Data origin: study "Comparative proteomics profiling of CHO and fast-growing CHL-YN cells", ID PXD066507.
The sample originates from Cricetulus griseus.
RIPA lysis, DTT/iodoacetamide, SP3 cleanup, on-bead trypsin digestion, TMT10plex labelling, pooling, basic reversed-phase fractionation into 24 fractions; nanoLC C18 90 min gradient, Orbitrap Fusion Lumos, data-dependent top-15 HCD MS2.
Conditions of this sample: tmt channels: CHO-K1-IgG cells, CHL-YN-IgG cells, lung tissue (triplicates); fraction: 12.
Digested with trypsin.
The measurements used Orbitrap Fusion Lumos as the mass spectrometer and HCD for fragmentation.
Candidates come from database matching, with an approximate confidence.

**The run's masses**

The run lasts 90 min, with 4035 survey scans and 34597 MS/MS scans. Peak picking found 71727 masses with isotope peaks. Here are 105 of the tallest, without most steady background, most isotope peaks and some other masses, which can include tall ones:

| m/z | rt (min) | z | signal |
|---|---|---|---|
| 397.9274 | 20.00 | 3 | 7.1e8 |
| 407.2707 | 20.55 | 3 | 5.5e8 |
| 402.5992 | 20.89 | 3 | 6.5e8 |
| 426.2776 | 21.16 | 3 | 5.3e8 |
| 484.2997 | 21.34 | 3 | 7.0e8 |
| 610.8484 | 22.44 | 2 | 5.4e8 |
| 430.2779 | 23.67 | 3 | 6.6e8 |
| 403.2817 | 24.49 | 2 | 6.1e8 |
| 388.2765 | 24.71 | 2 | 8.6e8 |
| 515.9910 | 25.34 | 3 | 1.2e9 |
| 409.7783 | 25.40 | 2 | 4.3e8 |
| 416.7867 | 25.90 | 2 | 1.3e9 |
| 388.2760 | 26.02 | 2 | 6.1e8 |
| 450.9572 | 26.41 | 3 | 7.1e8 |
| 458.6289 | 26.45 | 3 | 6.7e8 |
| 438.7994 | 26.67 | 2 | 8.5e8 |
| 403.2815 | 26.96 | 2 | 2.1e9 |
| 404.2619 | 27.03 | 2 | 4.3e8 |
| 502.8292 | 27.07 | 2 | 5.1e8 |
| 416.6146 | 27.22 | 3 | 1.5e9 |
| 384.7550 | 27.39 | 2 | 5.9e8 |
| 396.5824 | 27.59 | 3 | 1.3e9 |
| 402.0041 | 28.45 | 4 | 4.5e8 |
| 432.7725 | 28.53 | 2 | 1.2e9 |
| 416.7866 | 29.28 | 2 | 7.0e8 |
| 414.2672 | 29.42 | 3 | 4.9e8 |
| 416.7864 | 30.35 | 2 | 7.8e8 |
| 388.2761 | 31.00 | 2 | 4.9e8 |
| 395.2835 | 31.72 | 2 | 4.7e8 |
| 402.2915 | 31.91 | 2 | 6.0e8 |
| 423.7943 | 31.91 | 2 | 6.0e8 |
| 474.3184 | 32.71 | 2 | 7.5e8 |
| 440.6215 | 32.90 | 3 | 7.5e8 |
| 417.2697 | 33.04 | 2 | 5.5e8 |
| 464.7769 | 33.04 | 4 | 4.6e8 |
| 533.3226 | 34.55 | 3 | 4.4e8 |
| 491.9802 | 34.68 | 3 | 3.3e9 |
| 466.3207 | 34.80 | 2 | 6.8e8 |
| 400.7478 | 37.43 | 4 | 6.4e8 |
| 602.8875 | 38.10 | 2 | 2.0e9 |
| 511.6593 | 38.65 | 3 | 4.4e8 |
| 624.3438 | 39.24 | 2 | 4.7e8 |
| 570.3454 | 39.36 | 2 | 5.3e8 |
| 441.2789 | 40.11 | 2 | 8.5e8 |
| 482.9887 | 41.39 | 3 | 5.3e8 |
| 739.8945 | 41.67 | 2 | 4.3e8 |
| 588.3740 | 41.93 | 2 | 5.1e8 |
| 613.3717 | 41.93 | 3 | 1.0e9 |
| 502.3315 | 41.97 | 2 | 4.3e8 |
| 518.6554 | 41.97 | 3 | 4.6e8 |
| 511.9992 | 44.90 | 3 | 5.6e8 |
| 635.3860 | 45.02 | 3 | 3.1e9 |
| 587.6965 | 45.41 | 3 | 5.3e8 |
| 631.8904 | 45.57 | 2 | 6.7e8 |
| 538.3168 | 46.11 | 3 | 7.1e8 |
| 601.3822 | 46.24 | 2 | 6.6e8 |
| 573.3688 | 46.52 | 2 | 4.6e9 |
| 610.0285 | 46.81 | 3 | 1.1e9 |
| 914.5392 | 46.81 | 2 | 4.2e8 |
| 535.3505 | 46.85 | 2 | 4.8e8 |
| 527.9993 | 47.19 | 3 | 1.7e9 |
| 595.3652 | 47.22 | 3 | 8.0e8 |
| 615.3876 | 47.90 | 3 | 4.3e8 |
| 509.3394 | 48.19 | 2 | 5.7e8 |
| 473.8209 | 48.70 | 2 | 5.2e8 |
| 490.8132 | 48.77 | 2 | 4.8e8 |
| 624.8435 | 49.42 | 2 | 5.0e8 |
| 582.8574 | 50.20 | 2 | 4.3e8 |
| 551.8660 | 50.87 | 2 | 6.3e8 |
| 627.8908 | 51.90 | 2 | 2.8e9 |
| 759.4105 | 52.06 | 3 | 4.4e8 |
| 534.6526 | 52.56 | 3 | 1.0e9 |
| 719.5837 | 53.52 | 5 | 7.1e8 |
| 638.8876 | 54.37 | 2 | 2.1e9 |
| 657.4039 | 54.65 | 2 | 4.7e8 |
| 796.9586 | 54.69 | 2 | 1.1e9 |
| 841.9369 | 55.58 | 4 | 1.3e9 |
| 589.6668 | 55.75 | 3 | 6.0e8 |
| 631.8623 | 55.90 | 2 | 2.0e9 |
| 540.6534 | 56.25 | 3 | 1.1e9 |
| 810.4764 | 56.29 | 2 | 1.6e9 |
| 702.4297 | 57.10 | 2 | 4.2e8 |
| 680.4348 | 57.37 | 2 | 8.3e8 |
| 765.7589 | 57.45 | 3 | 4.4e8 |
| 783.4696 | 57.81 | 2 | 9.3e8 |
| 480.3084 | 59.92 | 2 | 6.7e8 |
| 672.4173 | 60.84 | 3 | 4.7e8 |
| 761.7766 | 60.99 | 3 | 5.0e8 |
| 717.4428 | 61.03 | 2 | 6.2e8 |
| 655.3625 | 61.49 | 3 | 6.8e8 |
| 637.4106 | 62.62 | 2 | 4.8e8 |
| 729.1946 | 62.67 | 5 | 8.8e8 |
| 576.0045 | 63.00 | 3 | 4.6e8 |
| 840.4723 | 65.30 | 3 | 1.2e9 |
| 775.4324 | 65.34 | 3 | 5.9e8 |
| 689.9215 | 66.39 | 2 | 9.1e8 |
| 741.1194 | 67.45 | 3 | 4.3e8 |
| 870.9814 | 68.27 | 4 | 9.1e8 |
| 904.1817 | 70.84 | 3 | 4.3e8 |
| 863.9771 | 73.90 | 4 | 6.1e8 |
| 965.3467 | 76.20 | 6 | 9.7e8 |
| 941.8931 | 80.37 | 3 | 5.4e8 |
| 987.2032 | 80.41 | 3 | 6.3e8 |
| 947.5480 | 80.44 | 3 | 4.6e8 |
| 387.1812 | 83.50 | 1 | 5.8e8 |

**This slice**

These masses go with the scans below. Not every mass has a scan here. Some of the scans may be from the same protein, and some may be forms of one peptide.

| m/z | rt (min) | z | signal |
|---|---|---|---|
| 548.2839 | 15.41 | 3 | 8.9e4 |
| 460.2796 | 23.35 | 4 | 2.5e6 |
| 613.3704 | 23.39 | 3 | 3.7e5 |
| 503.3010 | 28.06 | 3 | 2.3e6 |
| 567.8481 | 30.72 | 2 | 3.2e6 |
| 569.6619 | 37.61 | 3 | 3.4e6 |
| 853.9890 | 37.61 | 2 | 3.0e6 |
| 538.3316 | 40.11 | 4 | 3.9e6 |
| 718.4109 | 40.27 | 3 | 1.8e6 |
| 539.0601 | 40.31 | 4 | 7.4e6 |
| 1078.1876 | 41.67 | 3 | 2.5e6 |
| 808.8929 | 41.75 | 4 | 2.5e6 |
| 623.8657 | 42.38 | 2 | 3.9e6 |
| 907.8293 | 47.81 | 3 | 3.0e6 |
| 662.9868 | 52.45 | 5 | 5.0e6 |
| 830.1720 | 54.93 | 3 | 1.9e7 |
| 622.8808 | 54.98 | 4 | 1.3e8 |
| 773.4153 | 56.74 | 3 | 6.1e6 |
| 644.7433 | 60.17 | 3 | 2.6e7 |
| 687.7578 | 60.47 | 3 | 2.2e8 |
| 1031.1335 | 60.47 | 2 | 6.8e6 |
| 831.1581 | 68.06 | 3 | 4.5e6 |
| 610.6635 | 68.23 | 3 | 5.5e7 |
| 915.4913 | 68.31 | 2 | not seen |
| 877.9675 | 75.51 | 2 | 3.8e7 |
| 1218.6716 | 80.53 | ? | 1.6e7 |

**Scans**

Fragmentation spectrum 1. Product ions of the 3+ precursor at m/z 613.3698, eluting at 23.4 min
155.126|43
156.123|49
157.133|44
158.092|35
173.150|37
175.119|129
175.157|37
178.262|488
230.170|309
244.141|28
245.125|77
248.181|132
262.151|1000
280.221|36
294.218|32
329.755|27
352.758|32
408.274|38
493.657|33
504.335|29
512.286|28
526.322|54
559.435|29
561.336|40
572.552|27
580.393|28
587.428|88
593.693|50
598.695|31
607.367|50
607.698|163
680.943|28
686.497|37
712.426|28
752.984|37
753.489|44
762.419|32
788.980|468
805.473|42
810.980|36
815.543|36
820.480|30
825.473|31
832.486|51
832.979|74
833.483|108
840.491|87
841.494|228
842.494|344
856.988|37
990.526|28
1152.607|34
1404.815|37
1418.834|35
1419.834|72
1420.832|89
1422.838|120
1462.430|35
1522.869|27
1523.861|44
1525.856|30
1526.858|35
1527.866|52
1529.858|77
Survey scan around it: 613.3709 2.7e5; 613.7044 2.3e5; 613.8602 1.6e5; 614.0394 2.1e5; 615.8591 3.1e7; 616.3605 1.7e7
Ions assigned: y(1)-NH3 (158.09); y(1) (175.12); intact tag (230.17); y(2)-H2O (244.14); y(2)-NH3 (245.13); y(2) (262.15); b(1)^2 (294.22); b(3)^2 (408.27); y(7)^2 (512.29); a(1) (559.44); b(1) (587.43); parent-H2O^3 (607.37); parent-NH3^3 (607.70); b(6)^2 (680.94); b(2) (686.50); b(8)^2 (788.98); b(3) (815.54); y(8) (1152.61)
Matches:
- [TMT6plex]-K[TMT6plex]VESTK[TMT6plex]TDSR (confidence 99%)
From: Peptidyl-prolyl cis-trans isomerase (Ppib, G3H533)

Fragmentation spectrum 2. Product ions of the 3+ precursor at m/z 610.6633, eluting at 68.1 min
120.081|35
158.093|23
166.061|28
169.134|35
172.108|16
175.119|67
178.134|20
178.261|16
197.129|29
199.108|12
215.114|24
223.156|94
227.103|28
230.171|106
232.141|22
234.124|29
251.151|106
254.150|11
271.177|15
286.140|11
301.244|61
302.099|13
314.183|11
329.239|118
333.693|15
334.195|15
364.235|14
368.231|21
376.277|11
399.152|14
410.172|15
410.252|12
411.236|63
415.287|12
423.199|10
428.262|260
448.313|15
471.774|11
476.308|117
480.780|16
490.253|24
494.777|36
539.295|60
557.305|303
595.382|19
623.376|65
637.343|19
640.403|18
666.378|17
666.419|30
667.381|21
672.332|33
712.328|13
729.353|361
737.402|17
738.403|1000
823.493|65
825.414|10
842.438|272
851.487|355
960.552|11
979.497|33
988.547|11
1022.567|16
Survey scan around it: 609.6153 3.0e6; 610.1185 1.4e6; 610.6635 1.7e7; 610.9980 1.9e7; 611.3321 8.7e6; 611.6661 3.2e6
Ions assigned: imm(F) (120.08); y(1)-NH3 (158.09); int. PV-CO (169.13); y(1) (175.12); int. PV (197.13); int. EP-CO (199.11); y(2)-NH3 (215.11); int. LH-CO (223.16); int. EP (227.10); intact tag (230.17); y(2) (232.14); int. LH (251.15); int. PVG (254.15); int. IGD (286.14); a(1) (301.24); int. GDE (302.10); y(3)-NH3 (314.18); b(1) (329.24); int. LHI (364.24); int. GDEP (399.15); int. FFD (410.17); y(4)-H2O (410.25); y(4)-NH3 (411.24); int. HIGD (423.20); y(4) (428.26); a(2) (448.31); b(2) (476.31); y(9)^2 (490.25); b(6)^2 (494.78); y(5)-H2O (539.30); y(5) (557.31); a(3) (595.38); b(3) (623.38); b(9)^2 (637.34); y(6) (672.33); y(7)-NH3 (712.33); y(7) (729.35); b(4) (738.40); a(5) (823.49); y(8)-NH3 (825.41); y(8) (842.44); b(5) (851.49); a(6) (960.55); y(9) (979.50); b(6) (988.55)
Matches:
- [TMT6plex]-VFFDLHIGDEPVGR (confidence 99%)
From: Peptidyl-prolyl cis-trans isomerase (Ppib, G3H533)

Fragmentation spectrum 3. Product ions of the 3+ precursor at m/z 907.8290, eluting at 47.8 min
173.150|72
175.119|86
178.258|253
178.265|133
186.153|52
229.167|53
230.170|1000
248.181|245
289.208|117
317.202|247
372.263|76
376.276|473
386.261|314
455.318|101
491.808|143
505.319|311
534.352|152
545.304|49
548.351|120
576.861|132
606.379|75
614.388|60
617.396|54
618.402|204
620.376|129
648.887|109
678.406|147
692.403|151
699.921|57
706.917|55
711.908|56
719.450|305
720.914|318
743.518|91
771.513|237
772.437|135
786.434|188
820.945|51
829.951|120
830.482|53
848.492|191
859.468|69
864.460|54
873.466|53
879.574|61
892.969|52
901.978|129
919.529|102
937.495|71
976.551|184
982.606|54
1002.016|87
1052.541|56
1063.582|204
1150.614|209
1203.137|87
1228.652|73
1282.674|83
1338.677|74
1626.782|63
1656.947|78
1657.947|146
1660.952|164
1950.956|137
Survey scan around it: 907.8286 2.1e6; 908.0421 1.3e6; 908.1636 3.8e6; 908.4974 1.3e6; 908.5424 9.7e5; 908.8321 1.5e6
Ions assigned: intact tag (230.17); a(1) (289.21); b(1) (317.20); y(1) (376.28); b(3)^2 (386.26); int. PK[TMT6plex] (455.32); b(6)^2 (491.81); y(2) (505.32); b(7)^2 (548.35); b(8)^2 (576.86); y(3) (618.40); b(9)^2 (620.38); b(10)^2 (648.89); b(11)^2 (692.40); b(12)-H2O^2 (711.91); y(4) (719.45); b(12)^2 (720.91); a(3) (743.52); b(3) (771.51); b(13)^2 (786.43); b(14)-H2O^2 (820.95); b(14)^2 (829.95); y(5)-H2O (830.48); y(5) (848.49); b(15)-H2O^2 (864.46); b(15)^2 (873.47); b(16)-H2O^2 (892.97); b(16)^2 (901.98); y(6) (919.53); b(17)^2 (937.50); y(7) (976.55); b(6) (982.61); b(18)^2 (1002.02); b(19)^2 (1052.54); y(8) (1063.58); y(9) (1150.61); y(21)^2 (1203.14); y(11) (1338.68); y(15) (1626.78); y(19) (1950.96)
Matches:
- [TMT6plex]-SPK[TMT6plex]PGGLGSGSGMSSGAETLEK[TMT6plex] (confidence 99%)
From: OTU domain-containing protein 7B (H671_1g3057, A0A061IP47)

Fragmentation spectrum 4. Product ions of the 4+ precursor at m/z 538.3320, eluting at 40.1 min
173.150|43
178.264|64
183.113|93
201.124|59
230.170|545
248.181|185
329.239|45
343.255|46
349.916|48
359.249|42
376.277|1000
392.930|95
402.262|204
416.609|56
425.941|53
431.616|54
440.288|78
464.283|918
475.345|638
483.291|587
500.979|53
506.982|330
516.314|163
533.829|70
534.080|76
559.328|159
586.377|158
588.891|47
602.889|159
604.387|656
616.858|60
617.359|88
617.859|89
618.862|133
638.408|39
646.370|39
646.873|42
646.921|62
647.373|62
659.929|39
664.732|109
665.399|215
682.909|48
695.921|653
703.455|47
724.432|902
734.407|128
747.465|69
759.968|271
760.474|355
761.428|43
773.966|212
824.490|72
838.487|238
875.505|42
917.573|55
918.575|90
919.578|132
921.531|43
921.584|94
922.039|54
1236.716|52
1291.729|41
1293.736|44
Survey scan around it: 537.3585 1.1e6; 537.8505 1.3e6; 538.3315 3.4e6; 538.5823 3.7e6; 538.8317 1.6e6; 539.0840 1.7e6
Ions assigned: intact tag (230.17); b(3)^3 (359.25); y(1) (376.28); b(4)^3 (402.26); b(5)^3 (425.94); b(6)^3 (464.28); y(2) (475.35); b(7)^3 (483.29); b(8)^3 (516.31); parent-H2O^4 (533.83); parent-NH3^4 (534.08); b(9)^3 (559.33); y(3)-H2O (586.38); b(4)^2 (602.89); y(3) (604.39); b(5)^2 (638.41); b(6)^2 (695.92); y(4) (703.46); b(7)^2 (724.43); y(5) (760.47); b(8)^2 (773.97); b(9)^2 (838.49); y(6) (875.51)
Matches:
- [TMT6plex]-K[TMT6plex]K[TMT6plex]MEADGVEVK[TMT6plex] (confidence 99%)
From: Protein Red (Ik, A0A9J7FCA0)

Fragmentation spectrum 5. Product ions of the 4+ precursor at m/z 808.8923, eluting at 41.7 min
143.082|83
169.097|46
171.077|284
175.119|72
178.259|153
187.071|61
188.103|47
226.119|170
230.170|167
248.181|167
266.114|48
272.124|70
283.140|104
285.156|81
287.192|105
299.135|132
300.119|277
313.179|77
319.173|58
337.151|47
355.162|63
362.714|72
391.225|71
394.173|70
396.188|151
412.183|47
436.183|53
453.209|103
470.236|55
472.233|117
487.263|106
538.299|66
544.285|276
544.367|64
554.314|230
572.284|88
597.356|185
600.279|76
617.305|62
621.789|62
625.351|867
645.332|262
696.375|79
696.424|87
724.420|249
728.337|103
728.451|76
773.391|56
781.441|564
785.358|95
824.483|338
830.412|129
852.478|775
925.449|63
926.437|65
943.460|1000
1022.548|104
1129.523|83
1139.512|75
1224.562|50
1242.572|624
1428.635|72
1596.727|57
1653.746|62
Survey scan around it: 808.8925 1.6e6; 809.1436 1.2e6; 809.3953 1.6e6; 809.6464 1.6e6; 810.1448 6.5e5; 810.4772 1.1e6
Ions assigned: int. P[Oxidation]G-CO (143.08); int. PA (169.10); int. P[Oxidation]G (171.08); y(1) (175.12); int. GE (187.07); int. PQ (226.12); intact tag (230.17); int. GPQ (283.14); int. GAVG (285.16); b(1) (287.19); int. P[Oxidation]GQ (299.14); int. GEP[Oxidation] (300.12); y(3) (319.17); int. PAGE (355.16); int. P[Oxidation]GPQ (396.19); int. P[Oxidation]GPQG (453.21); y(5)-NH3 (470.24); y(10)^2 (472.23); y(5) (487.26); y(6) (544.29); b(4) (554.31); a(5) (597.36); int. P[Oxidation]GPQGF (600.28); y(13)^2 (621.79); b(5) (625.35); y(7) (645.33); a(6) (696.42); b(6) (724.42); y(8) (773.39); b(7) (781.44); a(8) (824.48); y(9) (830.41); b(8) (852.48); y(10)-H2O (925.45); y(10)-NH3 (926.44); y(10) (943.46); b(10) (1022.55); y(12) (1129.52); y(13)-H2O (1224.56); y(13) (1242.57); y(15) (1428.64); y(17) (1596.73); y(18) (1653.75)
Matches:
- [TMT6plex]-GPP[Oxidation]GAVGAP[Oxidation]GPQGFQGPAGEP[Oxidation]GEP[Oxidation]GQTGPAGSR (confidence 70%)
From: Collagen, type I, alpha 2 (Col1a2, A0A8C2LLS0), if the peptide is right

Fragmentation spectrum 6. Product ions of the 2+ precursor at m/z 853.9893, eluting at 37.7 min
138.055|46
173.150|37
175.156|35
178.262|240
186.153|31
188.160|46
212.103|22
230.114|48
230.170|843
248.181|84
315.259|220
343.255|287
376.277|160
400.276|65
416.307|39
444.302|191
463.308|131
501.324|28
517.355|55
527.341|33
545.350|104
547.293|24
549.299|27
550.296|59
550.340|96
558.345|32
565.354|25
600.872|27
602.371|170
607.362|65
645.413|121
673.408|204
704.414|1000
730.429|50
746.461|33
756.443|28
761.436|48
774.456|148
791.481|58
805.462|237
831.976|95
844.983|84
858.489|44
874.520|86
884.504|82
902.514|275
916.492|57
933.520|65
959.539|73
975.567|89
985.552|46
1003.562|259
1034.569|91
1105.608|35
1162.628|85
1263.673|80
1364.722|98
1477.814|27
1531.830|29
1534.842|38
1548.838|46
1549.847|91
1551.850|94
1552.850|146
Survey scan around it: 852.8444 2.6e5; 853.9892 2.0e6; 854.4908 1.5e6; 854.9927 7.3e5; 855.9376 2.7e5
Ions assigned: int. TQ-H2O (212.10); int. TQ (230.11); intact tag (230.17); a(1) (315.26); b(1) (343.26); y(1) (376.28); a(2) (416.31); b(2) (444.30); y(2) (463.31); a(3) (517.36); b(3)-H2O (527.34); b(3) (545.35); y(3) (550.34); b(4) (602.37); y(4) (607.36); a(5) (645.41); b(5) (673.41); y(5) (704.41); a(6) (746.46); b(6)-H2O (756.44); b(6) (774.46); y(6) (805.46); parent-H2O^2 (844.98); a(7) (874.52); b(7)-H2O (884.50); b(7) (902.51); y(7)-NH3 (916.49); y(7) (933.52); a(8) (975.57); b(8)-H2O (985.55); b(8) (1003.56); y(8) (1034.57); y(9) (1105.61); y(10) (1162.63); y(11) (1263.67); y(12) (1364.72)
Matches:
- [TMT6plex]-LTTGATQTPGSSK[TMT6plex] (confidence 99%)
From: Nucleolar and spindle-associated protein 1 (Nusap1, G3H104)

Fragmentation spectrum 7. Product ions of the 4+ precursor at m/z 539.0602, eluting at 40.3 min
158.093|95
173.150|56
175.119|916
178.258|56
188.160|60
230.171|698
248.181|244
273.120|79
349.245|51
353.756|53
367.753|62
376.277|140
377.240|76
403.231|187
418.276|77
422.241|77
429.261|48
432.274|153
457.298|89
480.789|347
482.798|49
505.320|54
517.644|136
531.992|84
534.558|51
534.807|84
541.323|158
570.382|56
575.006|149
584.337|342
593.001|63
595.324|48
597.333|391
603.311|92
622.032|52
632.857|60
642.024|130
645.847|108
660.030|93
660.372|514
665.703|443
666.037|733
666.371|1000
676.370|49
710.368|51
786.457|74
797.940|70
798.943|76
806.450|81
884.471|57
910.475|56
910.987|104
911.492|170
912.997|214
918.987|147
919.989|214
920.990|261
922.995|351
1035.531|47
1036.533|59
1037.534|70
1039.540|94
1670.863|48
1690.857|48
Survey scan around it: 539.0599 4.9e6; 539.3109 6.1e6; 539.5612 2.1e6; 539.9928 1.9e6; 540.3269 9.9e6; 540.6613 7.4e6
Ions assigned: y(1)-NH3 (158.09); y(1) (175.12); intact tag (230.17); y(2)-NH3 (273.12); a(1) (349.25); b(2)^2 (367.75); b(1) (377.24); y(3) (403.23); b(3)^2 (432.27); y(6)^2 (480.79); b(4)^2 (482.80); b(7)^3 (517.64); parent-H2O^4 (534.56); parent-NH3^4 (534.81); b(8)^3 (541.32); b(9)^3 (584.34); y(11)^3 (593.00); y(8)^2 (595.32); b(6)^2 (597.33); y(5) (603.31); b(10)^3 (622.03); y(9)^2 (645.85); b(11)^3 (660.37); y(10)^2 (710.37)
Matches:
- [TMT6plex]-FK[TMT6plex]ETNDK[TMT6plex]AELDR (confidence 99%)
From: Protein Red (Ik, A0A9J7FCA0)

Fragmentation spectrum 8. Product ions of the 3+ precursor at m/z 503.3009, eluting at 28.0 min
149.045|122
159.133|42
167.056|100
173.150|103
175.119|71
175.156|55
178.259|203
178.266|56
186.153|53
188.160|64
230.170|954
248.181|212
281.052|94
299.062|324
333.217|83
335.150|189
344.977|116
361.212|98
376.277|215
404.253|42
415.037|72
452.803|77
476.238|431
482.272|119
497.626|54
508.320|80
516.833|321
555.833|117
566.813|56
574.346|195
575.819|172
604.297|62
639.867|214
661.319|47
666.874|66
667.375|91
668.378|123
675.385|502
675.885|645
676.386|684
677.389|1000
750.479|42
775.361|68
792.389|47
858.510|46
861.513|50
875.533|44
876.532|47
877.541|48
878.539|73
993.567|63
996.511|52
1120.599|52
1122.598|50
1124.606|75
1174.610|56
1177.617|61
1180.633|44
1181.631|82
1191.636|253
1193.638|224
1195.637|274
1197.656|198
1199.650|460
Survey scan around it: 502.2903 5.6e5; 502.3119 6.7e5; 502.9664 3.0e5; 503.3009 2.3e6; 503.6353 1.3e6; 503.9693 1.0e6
Ions assigned: intact tag (230.17); a(1) (333.22); b(1) (361.21); y(1) (376.28); y(4)^2 (452.80); b(2) (476.24); parent-NH3^3 (497.63); y(5)-NH3^2 (508.32); y(5)^2 (516.83); b(6)^2 (566.81); y(6)^2 (574.35); b(3) (604.30); b(4) (661.32); b(5) (775.36)
Matches:
- [TMT6plex]-MDQGNK[TMT6plex]K[TMT6plex] (confidence 99%)
From: Protein Red (Ik, A0A9J7FCA0)

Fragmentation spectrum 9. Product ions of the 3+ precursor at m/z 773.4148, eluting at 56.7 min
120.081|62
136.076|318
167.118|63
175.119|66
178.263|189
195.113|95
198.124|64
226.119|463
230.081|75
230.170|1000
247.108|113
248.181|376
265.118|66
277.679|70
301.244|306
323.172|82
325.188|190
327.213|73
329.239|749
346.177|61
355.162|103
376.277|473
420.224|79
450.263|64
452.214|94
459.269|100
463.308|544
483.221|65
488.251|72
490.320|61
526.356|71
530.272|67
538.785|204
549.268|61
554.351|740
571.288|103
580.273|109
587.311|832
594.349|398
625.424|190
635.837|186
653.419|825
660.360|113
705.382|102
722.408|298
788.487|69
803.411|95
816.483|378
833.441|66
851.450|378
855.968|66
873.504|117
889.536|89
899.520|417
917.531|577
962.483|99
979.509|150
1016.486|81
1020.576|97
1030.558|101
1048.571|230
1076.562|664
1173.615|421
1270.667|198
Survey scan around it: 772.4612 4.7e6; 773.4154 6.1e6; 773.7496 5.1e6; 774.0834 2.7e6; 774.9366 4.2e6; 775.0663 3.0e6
Ions assigned: imm(Y) (136.08); int. PP-CO (167.12); int. PP (195.11); int. PQ-CO (198.12); int. PQ (226.12); intact tag (230.17); int. YT-H2O (247.11); int. YT (265.12); a(1) (301.24); int. PPQ (323.17); int. PQV (325.19); b(1) (329.24); int. PQE (355.16); y(1) (376.28); int. PPPQ (420.22); int. PPQE (452.21); y(2) (463.31); int. PQEQ (483.22); int. PQVY (488.25); a(3) (526.36); y(7)-NH3^2 (530.27); y(7)^2 (538.79); int. PPPQE (549.27); b(3) (554.35); int. PPQEQ (580.27); y(8)^2 (587.31); y(3) (594.35); a(4) (625.42); y(9)^2 (635.84); b(4) (653.42); y(4)-NH3 (705.38); y(4) (722.41); a(5) (788.49); b(5) (816.48); y(5)-H2O (833.44); y(5) (851.45); a(6) (889.54); b(6)-H2O (899.52); b(6) (917.53); y(6)-NH3 (962.48); y(6) (979.51); a(7) (1020.58); b(7)-H2O (1030.56); b(7) (1048.57); y(7) (1076.56); y(8) (1173.62); y(9) (1270.67)
Matches:
- [TMT6plex]-VPQVYTMPPPQEQMSK[TMT6plex] (confidence 99%)
From: Ig lambda chain V-I region BL2-like protein (H671_5g13905, A0A061I3C3)

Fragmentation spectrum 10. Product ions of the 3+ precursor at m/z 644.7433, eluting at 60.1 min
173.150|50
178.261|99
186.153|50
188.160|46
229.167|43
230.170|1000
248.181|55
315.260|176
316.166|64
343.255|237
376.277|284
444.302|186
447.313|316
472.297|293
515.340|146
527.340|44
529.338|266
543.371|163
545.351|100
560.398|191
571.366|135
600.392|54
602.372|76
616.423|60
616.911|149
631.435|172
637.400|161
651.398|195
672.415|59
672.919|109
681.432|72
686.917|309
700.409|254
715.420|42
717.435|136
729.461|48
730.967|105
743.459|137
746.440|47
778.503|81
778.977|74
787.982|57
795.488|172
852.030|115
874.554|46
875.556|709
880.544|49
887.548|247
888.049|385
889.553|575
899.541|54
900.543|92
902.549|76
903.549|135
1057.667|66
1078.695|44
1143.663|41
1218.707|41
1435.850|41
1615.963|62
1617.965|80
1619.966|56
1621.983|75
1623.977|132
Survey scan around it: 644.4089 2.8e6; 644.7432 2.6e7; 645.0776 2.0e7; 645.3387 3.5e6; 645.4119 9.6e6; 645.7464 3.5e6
Ions assigned: intact tag (230.17); a(1) (315.26); int. PFA (316.17); b(1) (343.26); y(1) (376.28); a(2) (444.30); y(2) (447.31); b(2) (472.30); b(5)^2 (529.34); a(3) (543.37); y(3) (560.40); b(3) (571.37); y(7)^2 (616.91); y(4) (631.44); b(7)^2 (651.40); a(4) (672.42); y(8)-NH3^2 (672.92); y(8)^2 (681.43); b(8)^2 (686.92); b(4) (700.41); int. EVEK[TMT6plex] (715.42); y(9)^2 (730.97); b(9)^2 (743.46); y(5) (778.50); b(10)^2 (778.98); y(10)^2 (795.49); y(6) (875.56); b(5) (1057.67)
Matches:
- [TMT6plex]-IEVEK[TMT6plex]PFAIAK[TMT6plex] (confidence 99%)
From: Peptidyl-prolyl cis-trans isomerase (Ppib, G3H533)

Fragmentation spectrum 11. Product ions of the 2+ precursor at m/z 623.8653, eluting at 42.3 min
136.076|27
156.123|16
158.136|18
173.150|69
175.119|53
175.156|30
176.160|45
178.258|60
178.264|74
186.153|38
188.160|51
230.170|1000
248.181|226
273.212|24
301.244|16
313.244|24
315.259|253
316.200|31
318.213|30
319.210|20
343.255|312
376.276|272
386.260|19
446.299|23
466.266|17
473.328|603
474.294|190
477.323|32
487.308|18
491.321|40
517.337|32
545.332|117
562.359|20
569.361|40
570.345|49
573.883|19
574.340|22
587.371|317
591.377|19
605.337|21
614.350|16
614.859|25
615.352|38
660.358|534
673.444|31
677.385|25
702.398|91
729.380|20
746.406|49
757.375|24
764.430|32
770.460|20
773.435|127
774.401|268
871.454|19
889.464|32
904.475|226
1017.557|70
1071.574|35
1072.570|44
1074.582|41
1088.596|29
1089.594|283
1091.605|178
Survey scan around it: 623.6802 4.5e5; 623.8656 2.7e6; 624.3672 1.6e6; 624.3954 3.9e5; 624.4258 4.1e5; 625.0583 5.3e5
Ions assigned: intact tag (230.17); a(1) (315.26); b(1) (343.26); y(1) (376.28); a(2) (446.30); y(2) (473.33); b(2) (474.29); a(3) (517.34); b(3) (545.33); y(3)-H2O (569.36); y(3)-NH3 (570.35); y(3) (587.37); parent-H2O^2 (614.86); parent-NH3^2 (615.35); b(4) (660.36); y(4) (702.40); a(5) (746.41); b(5)-NH3 (757.38); y(5) (773.44); b(5) (774.40); b(6) (871.45); y(6) (904.48)
Matches:
- [TMT6plex]-IMADNPK[TMT6plex] (confidence 99%)
From: Enoyl-CoA delta isomerase 1, mitochondrial (Eci1, A0A9J7JXD7)

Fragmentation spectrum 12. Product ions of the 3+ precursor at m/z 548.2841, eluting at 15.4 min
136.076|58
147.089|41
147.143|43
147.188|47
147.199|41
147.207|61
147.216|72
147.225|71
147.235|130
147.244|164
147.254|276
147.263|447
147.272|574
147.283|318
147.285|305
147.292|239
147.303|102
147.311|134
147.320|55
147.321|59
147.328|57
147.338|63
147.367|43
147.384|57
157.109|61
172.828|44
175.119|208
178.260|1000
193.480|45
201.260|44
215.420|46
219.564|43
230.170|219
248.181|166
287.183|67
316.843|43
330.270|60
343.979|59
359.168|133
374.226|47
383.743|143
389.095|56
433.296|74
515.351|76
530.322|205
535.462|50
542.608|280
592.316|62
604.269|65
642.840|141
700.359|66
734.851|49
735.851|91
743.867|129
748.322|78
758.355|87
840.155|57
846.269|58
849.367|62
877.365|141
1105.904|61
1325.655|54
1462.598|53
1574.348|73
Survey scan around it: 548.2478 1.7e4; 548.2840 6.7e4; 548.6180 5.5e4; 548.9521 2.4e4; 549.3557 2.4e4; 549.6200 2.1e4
Ions assigned: imm(Y) (136.08); y(1)-H2O (157.11); y(1) (175.12); intact tag (230.17); b(3) (359.17); y(4)^2 (383.74); y(2)-NH3 (515.35); parent-NH3^3 (542.61); y(9)^2 (592.32); b(6) (604.27); y(10)^2 (642.84); y(11)^2 (700.36); y(12)^2 (743.87); b(8) (748.32); a(9) (849.37); b(9) (877.37)
Matches:
- RSDTGSSGEAYK[TMT6plex]R (confidence 99%)
From: Presenilin-associated rhomboid-like protein, mitochondrial (H671_4g12893, A0A061I8J9)

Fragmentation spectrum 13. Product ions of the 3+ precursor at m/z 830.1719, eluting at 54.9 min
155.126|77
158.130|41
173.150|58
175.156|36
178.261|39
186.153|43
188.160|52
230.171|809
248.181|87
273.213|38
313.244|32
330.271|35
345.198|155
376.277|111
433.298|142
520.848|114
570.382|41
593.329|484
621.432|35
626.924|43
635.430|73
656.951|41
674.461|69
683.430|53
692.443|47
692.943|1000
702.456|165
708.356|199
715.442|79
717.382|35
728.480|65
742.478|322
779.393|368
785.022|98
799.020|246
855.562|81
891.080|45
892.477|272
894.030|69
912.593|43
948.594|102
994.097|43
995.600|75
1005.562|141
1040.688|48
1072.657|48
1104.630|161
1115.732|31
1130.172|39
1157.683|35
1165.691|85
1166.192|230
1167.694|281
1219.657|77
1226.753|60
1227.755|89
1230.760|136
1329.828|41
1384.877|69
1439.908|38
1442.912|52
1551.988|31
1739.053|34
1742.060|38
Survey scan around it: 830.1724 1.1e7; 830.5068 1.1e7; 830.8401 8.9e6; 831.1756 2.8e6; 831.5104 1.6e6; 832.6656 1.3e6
Ions assigned: intact tag (230.17); b(1) (345.20); y(1) (376.28); y(2) (433.30); y(3) (593.33); b(5)^2 (635.43); a(2) (674.46); int. PLK[TMT6plex]D (683.43); b(6)^2 (692.94); b(2) (702.46); y(4) (708.36); y(13)^3 (715.44); b(7)^2 (742.48); y(5) (779.39); b(8)^2 (799.02); b(9)^2 (855.56); b(10)^2 (891.08); y(6) (892.48); y(12)^2 (894.03); b(4) (912.59); b(11)^2 (948.59); y(7) (1005.56); y(13)^2 (1072.66); y(8) (1104.63); y(9) (1219.66); b(6) (1384.88)
Matches:
- [TMT6plex]-DK[TMT6plex]PLK[TMT6plex]DVIIADC[Carbamidomethyl]GK[TMT6plex] (confidence 99%)
From: Peptidyl-prolyl cis-trans isomerase (Ppib, G3H533)

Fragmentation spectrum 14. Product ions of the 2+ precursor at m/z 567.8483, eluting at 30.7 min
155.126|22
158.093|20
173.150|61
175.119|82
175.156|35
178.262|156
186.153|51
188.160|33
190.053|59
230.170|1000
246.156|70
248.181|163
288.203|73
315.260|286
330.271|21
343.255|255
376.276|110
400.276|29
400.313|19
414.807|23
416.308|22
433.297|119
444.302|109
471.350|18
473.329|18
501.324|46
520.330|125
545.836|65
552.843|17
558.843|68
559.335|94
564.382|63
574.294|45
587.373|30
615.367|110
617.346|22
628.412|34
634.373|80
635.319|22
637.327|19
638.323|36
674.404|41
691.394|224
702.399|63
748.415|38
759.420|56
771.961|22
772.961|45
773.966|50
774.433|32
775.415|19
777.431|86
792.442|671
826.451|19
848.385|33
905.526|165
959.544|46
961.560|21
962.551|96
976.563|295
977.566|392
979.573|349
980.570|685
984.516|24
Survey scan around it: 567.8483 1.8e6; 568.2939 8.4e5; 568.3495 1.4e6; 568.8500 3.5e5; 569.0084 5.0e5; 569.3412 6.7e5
Ions assigned: intact tag (230.17); a(1) (315.26); b(1) (343.26); y(1) (376.28); a(2) (416.31); y(2) (433.30); b(2) (444.30); a(3) (473.33); b(3) (501.32); y(3) (520.33); parent-H2O^2 (558.84); parent-NH3^2 (559.34); a(4) (587.37); b(4) (615.37); y(4)-NH3 (617.35); y(4) (634.37); a(5) (674.40); y(5) (691.39); b(5) (702.40); b(6) (759.42); y(6)-H2O (774.43); y(6)-NH3 (775.42); y(6) (792.44)
Matches:
- [TMT6plex]-ITGNSGK[TMT6plex] (confidence 99%)
From: Copper chaperone for superoxide dismutase (Ccs, G3I4K4)

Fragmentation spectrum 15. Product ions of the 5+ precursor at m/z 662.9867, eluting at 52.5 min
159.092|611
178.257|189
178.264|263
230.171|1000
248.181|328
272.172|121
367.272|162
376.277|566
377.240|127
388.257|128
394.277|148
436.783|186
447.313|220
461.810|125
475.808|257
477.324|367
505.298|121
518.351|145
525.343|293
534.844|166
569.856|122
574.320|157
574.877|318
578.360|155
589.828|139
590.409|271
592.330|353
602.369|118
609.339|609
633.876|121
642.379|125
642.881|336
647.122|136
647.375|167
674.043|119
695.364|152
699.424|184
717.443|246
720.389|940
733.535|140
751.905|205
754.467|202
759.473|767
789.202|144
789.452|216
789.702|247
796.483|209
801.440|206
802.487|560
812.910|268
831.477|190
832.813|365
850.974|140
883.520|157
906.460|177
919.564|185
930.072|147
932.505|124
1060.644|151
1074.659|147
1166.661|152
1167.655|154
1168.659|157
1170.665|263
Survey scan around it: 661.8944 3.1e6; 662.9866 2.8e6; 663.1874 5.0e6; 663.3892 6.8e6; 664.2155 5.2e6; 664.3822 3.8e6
Ions assigned: imm(W) (159.09); intact tag (230.17); y(2)^2 (367.27); y(1) (376.28); b(1) (377.24); b(3) (505.30); b(4)-H2O (574.32); b(4) (592.33); b(6) (720.39); y(2) (733.54); y(12)^3 (759.47); y(13)^3 (802.49); y(15)^3 (883.52); b(7) (906.46); y(5) (1074.66); b(16)^2 (1167.66)
Matches:
- [TMT6plex]-FAGSAGWEGTESLK[TMT6plex]K[TMT6plex]PEDK[TMT6plex]K[TMT6plex] (confidence 99%)
From: Protein Red (Ik, A0A9J7FCA0)

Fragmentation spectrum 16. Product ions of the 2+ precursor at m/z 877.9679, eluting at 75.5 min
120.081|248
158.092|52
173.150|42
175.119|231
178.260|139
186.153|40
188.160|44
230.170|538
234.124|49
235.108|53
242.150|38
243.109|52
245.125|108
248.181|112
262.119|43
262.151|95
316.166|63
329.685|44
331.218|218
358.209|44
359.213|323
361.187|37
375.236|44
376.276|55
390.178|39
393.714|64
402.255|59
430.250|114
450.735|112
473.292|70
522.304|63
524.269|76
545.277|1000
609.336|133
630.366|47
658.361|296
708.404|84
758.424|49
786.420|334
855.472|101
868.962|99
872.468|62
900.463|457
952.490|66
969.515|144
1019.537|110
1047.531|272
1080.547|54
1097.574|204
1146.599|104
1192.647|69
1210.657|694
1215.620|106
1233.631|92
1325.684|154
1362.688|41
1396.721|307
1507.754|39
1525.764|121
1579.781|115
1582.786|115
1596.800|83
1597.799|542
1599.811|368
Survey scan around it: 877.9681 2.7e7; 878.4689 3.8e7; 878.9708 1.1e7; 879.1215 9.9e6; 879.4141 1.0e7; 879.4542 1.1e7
Ions assigned: imm(F) (120.08); y(1)-NH3 (158.09); y(1) (175.12); intact tag (230.17); int. NF-CO (234.12); int. SF (235.11); int. IQ (242.15); int. QN (243.11); y(2)-NH3 (245.13); int. NF (262.12); y(2) (262.15); a(1) (331.22); y(3)-NH3 (358.21); b(1) (359.21); int. NFV (361.19); y(3) (375.24); int. QNF (390.18); a(2) (402.26); b(2) (430.25); y(4) (522.30); b(3) (545.28); y(5) (609.34); a(4) (630.37); b(4) (658.36); y(6) (708.40); a(5) (758.42); b(5) (786.42); y(7) (855.47); parent-H2O^2 (868.96); a(6) (872.47); b(6) (900.46); y(8)-NH3 (952.49); y(8) (969.52); a(7) (1019.54); b(7) (1047.53); y(9)-NH3 (1080.55); y(9) (1097.57); b(8) (1146.60); y(10)-H2O (1192.65); y(10) (1210.66); b(9)-H2O (1215.62); b(9) (1233.63); y(11) (1325.68); b(10)-H2O (1362.69); y(12) (1396.72)
Matches:
- [TMT6plex]-EADIQNFVSFISR (confidence 99%)
From: Enoyl-CoA delta isomerase 1, mitochondrial (Eci1, A0A9J7JXD7)

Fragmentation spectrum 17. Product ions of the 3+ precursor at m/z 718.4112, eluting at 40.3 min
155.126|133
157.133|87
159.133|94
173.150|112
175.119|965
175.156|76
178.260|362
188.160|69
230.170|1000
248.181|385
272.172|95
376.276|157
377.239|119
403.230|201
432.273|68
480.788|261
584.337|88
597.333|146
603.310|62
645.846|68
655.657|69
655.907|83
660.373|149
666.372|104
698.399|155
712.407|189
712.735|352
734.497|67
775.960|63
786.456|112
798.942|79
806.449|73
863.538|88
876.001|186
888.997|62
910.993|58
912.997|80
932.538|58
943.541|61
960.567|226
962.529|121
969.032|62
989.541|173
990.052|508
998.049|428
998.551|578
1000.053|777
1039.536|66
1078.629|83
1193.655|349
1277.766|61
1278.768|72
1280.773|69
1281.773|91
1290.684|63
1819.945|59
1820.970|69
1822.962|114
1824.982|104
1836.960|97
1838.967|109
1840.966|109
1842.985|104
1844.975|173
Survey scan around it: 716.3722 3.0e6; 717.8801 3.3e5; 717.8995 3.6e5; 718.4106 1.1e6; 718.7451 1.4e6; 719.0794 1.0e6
The same neutral mass as scan 7, at another charge and at about the same time. Recurring here: that scan's b(1), b(3)^2, b(6)^2, y(1), y(3), y(5), y(6)^2 and y(9)^2.
Ions assigned: y(1) (175.12); intact tag (230.17); b(1) (377.24); y(3) (403.23); b(3)^2 (432.27); y(6)^2 (480.79); b(6)^2 (597.33); y(5) (603.31); y(9)^2 (645.85); parent-H2O^3 (712.41); parent-NH3^3 (712.74); b(2) (734.50); b(7)^2 (775.96); b(3) (863.54); b(9)^2 (876.00); y(11)^2 (889.00); b(10)^2 (932.54); y(6)-NH3 (943.54); y(6) (960.57); b(11)^2 (990.05); b(5) (1078.63); b(6) (1193.66); y(9) (1290.68)
Matches:
- [TMT6plex]-FK[TMT6plex]ETNDK[TMT6plex]AELDR (confidence 99%)
From: Protein Red (Ik, A0A9J7FCA0)

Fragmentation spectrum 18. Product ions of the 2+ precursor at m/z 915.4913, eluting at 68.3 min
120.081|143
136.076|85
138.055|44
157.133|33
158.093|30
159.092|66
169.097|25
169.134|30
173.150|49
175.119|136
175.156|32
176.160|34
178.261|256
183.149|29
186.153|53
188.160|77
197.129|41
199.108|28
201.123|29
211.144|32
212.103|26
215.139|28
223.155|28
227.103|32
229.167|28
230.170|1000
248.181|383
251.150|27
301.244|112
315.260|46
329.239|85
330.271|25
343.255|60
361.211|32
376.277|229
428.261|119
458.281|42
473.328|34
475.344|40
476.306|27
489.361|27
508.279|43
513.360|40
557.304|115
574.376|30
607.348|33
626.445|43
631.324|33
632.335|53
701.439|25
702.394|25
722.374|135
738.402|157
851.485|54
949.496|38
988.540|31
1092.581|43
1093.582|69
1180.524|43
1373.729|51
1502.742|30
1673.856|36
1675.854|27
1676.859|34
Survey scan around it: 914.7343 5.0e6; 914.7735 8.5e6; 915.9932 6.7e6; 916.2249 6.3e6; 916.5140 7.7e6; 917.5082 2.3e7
Same neutral mass as scan 2, in a different charge state and at about the same time. The peaks in common include that scan's b(1), b(2), b(4), b(5), b(6), y(1), y(4) and y(5).
Ions assigned: imm(F) (120.08); y(1)-NH3 (158.09); y(1) (175.12); intact tag (230.17); a(1) (301.24); b(1) (329.24); y(4) (428.26); b(2) (476.31); y(5) (557.30); b(4) (738.40); b(5) (851.49); b(6) (988.54); y(10) (1092.58)
Matches:
- [TMT6plex]-VFFDLHIGDEPVGR (confidence 99%)
From: Peptidyl-prolyl cis-trans isomerase (Ppib, G3H533)

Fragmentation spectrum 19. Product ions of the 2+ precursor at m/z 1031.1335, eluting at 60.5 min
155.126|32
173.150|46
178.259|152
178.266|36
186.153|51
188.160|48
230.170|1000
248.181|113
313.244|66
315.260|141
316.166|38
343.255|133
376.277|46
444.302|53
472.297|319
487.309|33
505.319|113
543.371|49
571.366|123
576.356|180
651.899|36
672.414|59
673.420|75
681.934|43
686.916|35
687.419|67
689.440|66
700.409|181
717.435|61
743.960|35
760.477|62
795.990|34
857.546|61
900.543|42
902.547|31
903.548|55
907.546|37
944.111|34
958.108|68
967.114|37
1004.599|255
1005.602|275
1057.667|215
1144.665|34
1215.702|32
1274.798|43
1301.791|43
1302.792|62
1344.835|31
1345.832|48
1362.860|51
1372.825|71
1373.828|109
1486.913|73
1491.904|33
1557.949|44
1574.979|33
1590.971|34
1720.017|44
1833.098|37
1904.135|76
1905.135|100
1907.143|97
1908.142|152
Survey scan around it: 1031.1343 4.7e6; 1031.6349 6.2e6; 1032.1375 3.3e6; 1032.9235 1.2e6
Against scan 10, this peptide measures about 129.04 Da heavier. Recurring here: scan 10's b(1), b(2), b(3), b(4), b(5) and b(8)^2. Moved by the same mass: scan 10's y(1) to 505.32 (y(2) here), y(2) to 576.36 (y(3) here), y(3) to 689.44 (y(4) here), y(4) to 760.48 (y(5) here), y(5) to 907.55 (y(6) here).
Ions assigned: intact tag (230.17); a(1) (315.26); int. PFA (316.17); b(1) (343.26); a(2) (444.30); b(2) (472.30); y(2)-H2O (487.31); y(2) (505.32); a(3) (543.37); b(3) (571.37); y(3) (576.36); y(4)-NH3 (672.41); int. K[TMT6plex]PFA (673.42); b(8)^2 (686.92); y(4) (689.44); b(4) (700.41); y(5) (760.48); int. PFAIAK[TMT6plex] (857.55); y(6) (907.55); y(7) (1004.60); y(7) iso1 (1005.60); b(5) (1057.67); b(7) (1301.79); b(7) iso1 (1302.79); y(8)-NH3 (1344.84); y(8)-NH3 iso1 (1345.83); b(8) (1372.83); b(8) iso1 (1373.83)
Matches:
- [TMT6plex]-IEVEK[TMT6plex]PFAIAK[TMT6plex]E (confidence 99%)
From: Peptidyl-prolyl cis-trans isomerase (Ppib, G3H533)

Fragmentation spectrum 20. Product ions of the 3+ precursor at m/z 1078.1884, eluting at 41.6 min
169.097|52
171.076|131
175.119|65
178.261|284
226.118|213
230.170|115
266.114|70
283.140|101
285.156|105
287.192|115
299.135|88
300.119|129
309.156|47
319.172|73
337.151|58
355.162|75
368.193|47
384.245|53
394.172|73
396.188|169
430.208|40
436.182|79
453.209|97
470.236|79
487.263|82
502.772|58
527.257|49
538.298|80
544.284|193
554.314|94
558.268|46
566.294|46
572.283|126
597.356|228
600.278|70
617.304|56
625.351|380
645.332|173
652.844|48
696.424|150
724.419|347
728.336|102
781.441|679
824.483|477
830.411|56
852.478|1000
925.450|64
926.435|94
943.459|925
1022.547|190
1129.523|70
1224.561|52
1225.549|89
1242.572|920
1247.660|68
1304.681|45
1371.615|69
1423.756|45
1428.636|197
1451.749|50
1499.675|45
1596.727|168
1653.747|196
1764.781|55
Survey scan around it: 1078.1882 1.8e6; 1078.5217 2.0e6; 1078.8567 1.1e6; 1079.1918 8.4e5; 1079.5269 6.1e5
Ions assigned: int. PA (169.10); int. P[Oxidation]G (171.08); y(1) (175.12); int. PQ (226.12); intact tag (230.17); int. GPQ (283.14); int. GAVG (285.16); b(1) (287.19); int. P[Oxidation]GQ (299.14); int. GEP[Oxidation] (300.12); y(3) (319.17); int. PAGE (355.16); b(2) (384.25); int. P[Oxidation]GPQ (396.19); int. PQGF (430.21); int. P[Oxidation]GPQG (453.21); y(5)-NH3 (470.24); y(5) (487.26); y(6)-NH3 (527.26); y(6) (544.28); b(4) (554.31); int. PQGFQ (558.27); a(5) (597.36); int. P[Oxidation]GPQGF (600.28); b(5) (625.35); y(7) (645.33); a(6) (696.42); b(6) (724.42); b(7) (781.44); a(8) (824.48); y(9) (830.41); b(8) (852.48); y(10)-H2O (925.45); y(10)-NH3 (926.44); y(10) (943.46); b(10) (1022.55); y(12) (1129.52); y(13)-H2O (1224.56); y(13)-NH3 (1225.55); y(13) (1242.57); b(12) (1247.66); b(13) (1304.68); y(14) (1371.62); a(14) (1423.76); y(15) (1428.64); b(14) (1451.75); y(16) (1499.68); y(17) (1596.73); y(18) (1653.75); y(19)-NH3 (1764.78)
Matches:
- [TMT6plex]-GPP[Oxidation]GAVGAP[Oxidation]GPQGFQGPAGEP[Oxidation]GEP[Oxidation]GQTGPAGSR (confidence 70%)
From: Collagen, type I, alpha 2 (Col1a2, A0A8C2LLS0), if the peptide is right

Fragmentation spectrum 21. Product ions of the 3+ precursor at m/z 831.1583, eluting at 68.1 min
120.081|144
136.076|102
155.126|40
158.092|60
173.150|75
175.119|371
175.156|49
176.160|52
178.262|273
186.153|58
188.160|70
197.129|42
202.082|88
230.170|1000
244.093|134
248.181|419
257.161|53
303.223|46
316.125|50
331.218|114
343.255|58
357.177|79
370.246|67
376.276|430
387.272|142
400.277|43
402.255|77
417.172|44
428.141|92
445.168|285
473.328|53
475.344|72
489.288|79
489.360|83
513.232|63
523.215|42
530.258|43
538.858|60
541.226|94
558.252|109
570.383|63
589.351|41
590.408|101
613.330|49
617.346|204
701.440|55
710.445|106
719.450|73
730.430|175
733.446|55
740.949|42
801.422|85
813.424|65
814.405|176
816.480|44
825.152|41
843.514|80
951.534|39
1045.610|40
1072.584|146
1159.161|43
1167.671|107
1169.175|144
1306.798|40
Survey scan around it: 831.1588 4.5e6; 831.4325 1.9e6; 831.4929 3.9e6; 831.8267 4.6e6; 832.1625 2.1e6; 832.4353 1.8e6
Ions assigned: intact tag (230.17); a(1) (303.22); b(1) (331.22); y(1) (376.28); b(2) (402.26); b(3) (489.29); y(2) (489.36); y(5)^2 (538.86); a(4) (589.35); y(3) (590.41); b(4) (617.35); y(4)-H2O (701.44); y(8)^2 (710.45); y(4) (719.45); b(5) (730.43); parent-H2O^3 (825.15); b(6) (843.51); b(13)^2 (951.53); y(14)^2 (1045.61); b(8) (1072.58); y(7) (1306.80)
Matches:
- [TMT6plex]-TASQLLNDLTEK[TMT6plex]ETLK[TMT6plex] (confidence 99%)
From: DNA repair protein RAD50 (Rad50, A0A9J7GEE0)

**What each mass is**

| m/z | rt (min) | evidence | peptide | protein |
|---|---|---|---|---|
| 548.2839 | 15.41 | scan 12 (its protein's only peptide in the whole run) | RSDTGSSGEAYK[TMT6plex]R | Presenilin-associated rhomboid-like protein, mitochondrial (A0A061I8J9) (rests on one peptide) |
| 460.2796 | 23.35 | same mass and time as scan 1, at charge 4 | [TMT6plex]-K[TMT6plex]VESTK[TMT6plex]TDSR | Ppib |
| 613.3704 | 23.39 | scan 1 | [TMT6plex]-K[TMT6plex]VESTK[TMT6plex]TDSR | Ppib |
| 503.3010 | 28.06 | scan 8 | [TMT6plex]-MDQGNK[TMT6plex]K[TMT6plex] | Protein Red (A0A9J7FCA0) |
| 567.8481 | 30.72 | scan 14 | [TMT6plex]-ITGNSGK[TMT6plex] | Ccs |
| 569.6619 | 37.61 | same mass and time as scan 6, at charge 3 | [TMT6plex]-LTTGATQTPGSSK[TMT6plex] | Nusap1 |
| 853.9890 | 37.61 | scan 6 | [TMT6plex]-LTTGATQTPGSSK[TMT6plex] | Nusap1 |
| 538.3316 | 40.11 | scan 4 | [TMT6plex]-K[TMT6plex]K[TMT6plex]MEADGVEVK[TMT6plex] | Protein Red (A0A9J7FCA0) |
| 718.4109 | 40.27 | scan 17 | [TMT6plex]-FK[TMT6plex]ETNDK[TMT6plex]AELDR | Protein Red (A0A9J7FCA0) |
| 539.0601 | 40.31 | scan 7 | [TMT6plex]-FK[TMT6plex]ETNDK[TMT6plex]AELDR | Protein Red (A0A9J7FCA0) |
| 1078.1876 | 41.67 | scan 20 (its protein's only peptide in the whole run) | [TMT6plex]-GPP[Oxidation]GAVGAP[Oxidation]GPQGFQGPAGEP[Oxidation]GEP[Oxidation]GQTGPAGSR (uncertain) | Col1a2, if the peptide is right (rests on one peptide) |
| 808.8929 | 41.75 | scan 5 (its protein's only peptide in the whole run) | [TMT6plex]-GPP[Oxidation]GAVGAP[Oxidation]GPQGFQGPAGEP[Oxidation]GEP[Oxidation]GQTGPAGSR (uncertain) | Col1a2, if the peptide is right (rests on one peptide) |
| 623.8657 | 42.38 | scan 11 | [TMT6plex]-IMADNPK[TMT6plex] | Eci1 |
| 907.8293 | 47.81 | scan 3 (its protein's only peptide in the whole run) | [TMT6plex]-SPK[TMT6plex]PGGLGSGSGMSSGAETLEK[TMT6plex] | OTU domain-containing protein 7B (A0A061IP47) (rests on one peptide) |
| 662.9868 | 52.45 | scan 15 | [TMT6plex]-FAGSAGWEGTESLK[TMT6plex]K[TMT6plex]PEDK[TMT6plex]K[TMT6plex] | Protein Red (A0A9J7FCA0) |
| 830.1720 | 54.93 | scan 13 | [TMT6plex]-DK[TMT6plex]PLK[TMT6plex]DVIIADC[Carbamidomethyl]GK[TMT6plex] | Ppib |
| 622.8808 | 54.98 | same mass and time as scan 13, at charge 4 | [TMT6plex]-DK[TMT6plex]PLK[TMT6plex]DVIIADC[Carbamidomethyl]GK[TMT6plex] | Ppib |
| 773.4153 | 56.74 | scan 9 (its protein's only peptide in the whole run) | [TMT6plex]-VPQVYTMPPPQEQMSK[TMT6plex] | Ig lambda chain V-I region BL2-like protein (A0A061I3C3) (rests on one peptide) |
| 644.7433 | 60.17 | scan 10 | [TMT6plex]-IEVEK[TMT6plex]PFAIAK[TMT6plex] | Ppib |
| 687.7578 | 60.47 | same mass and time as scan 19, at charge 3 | [TMT6plex]-IEVEK[TMT6plex]PFAIAK[TMT6plex]E | Ppib |
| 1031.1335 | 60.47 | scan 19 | [TMT6plex]-IEVEK[TMT6plex]PFAIAK[TMT6plex]E | Ppib |
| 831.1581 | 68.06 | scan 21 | [TMT6plex]-TASQLLNDLTEK[TMT6plex]ETLK[TMT6plex] | Rad50 |
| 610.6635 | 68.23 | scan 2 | [TMT6plex]-VFFDLHIGDEPVGR | Ppib |
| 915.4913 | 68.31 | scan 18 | [TMT6plex]-VFFDLHIGDEPVGR | Ppib |
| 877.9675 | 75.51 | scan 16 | [TMT6plex]-EADIQNFVSFISR | Eci1 |
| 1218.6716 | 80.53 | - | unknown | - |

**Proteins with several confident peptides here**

- Scans 1, 2, 10, 13, 18 and 19: 5 peptides of Peptidyl-prolyl cis-trans isomerase (Ppib, G3H533). These scans cover residues 46-59 and 181-216 of its 216 residues.
- Scans 4, 7, 8, 15 and 17: 4 peptides of Protein Red (Ik, A0A9J7FCA0). These scans cover residues 414-433, 469-475, 519-530 and 543-553 of its 557 residues.
- Scans 11 and 16: 2 peptides of Enoyl-CoA delta isomerase 1, mitochondrial (Eci1, A0A9J7JXD7). These scans cover residues 152-158 and 258-270 of its 289 residues.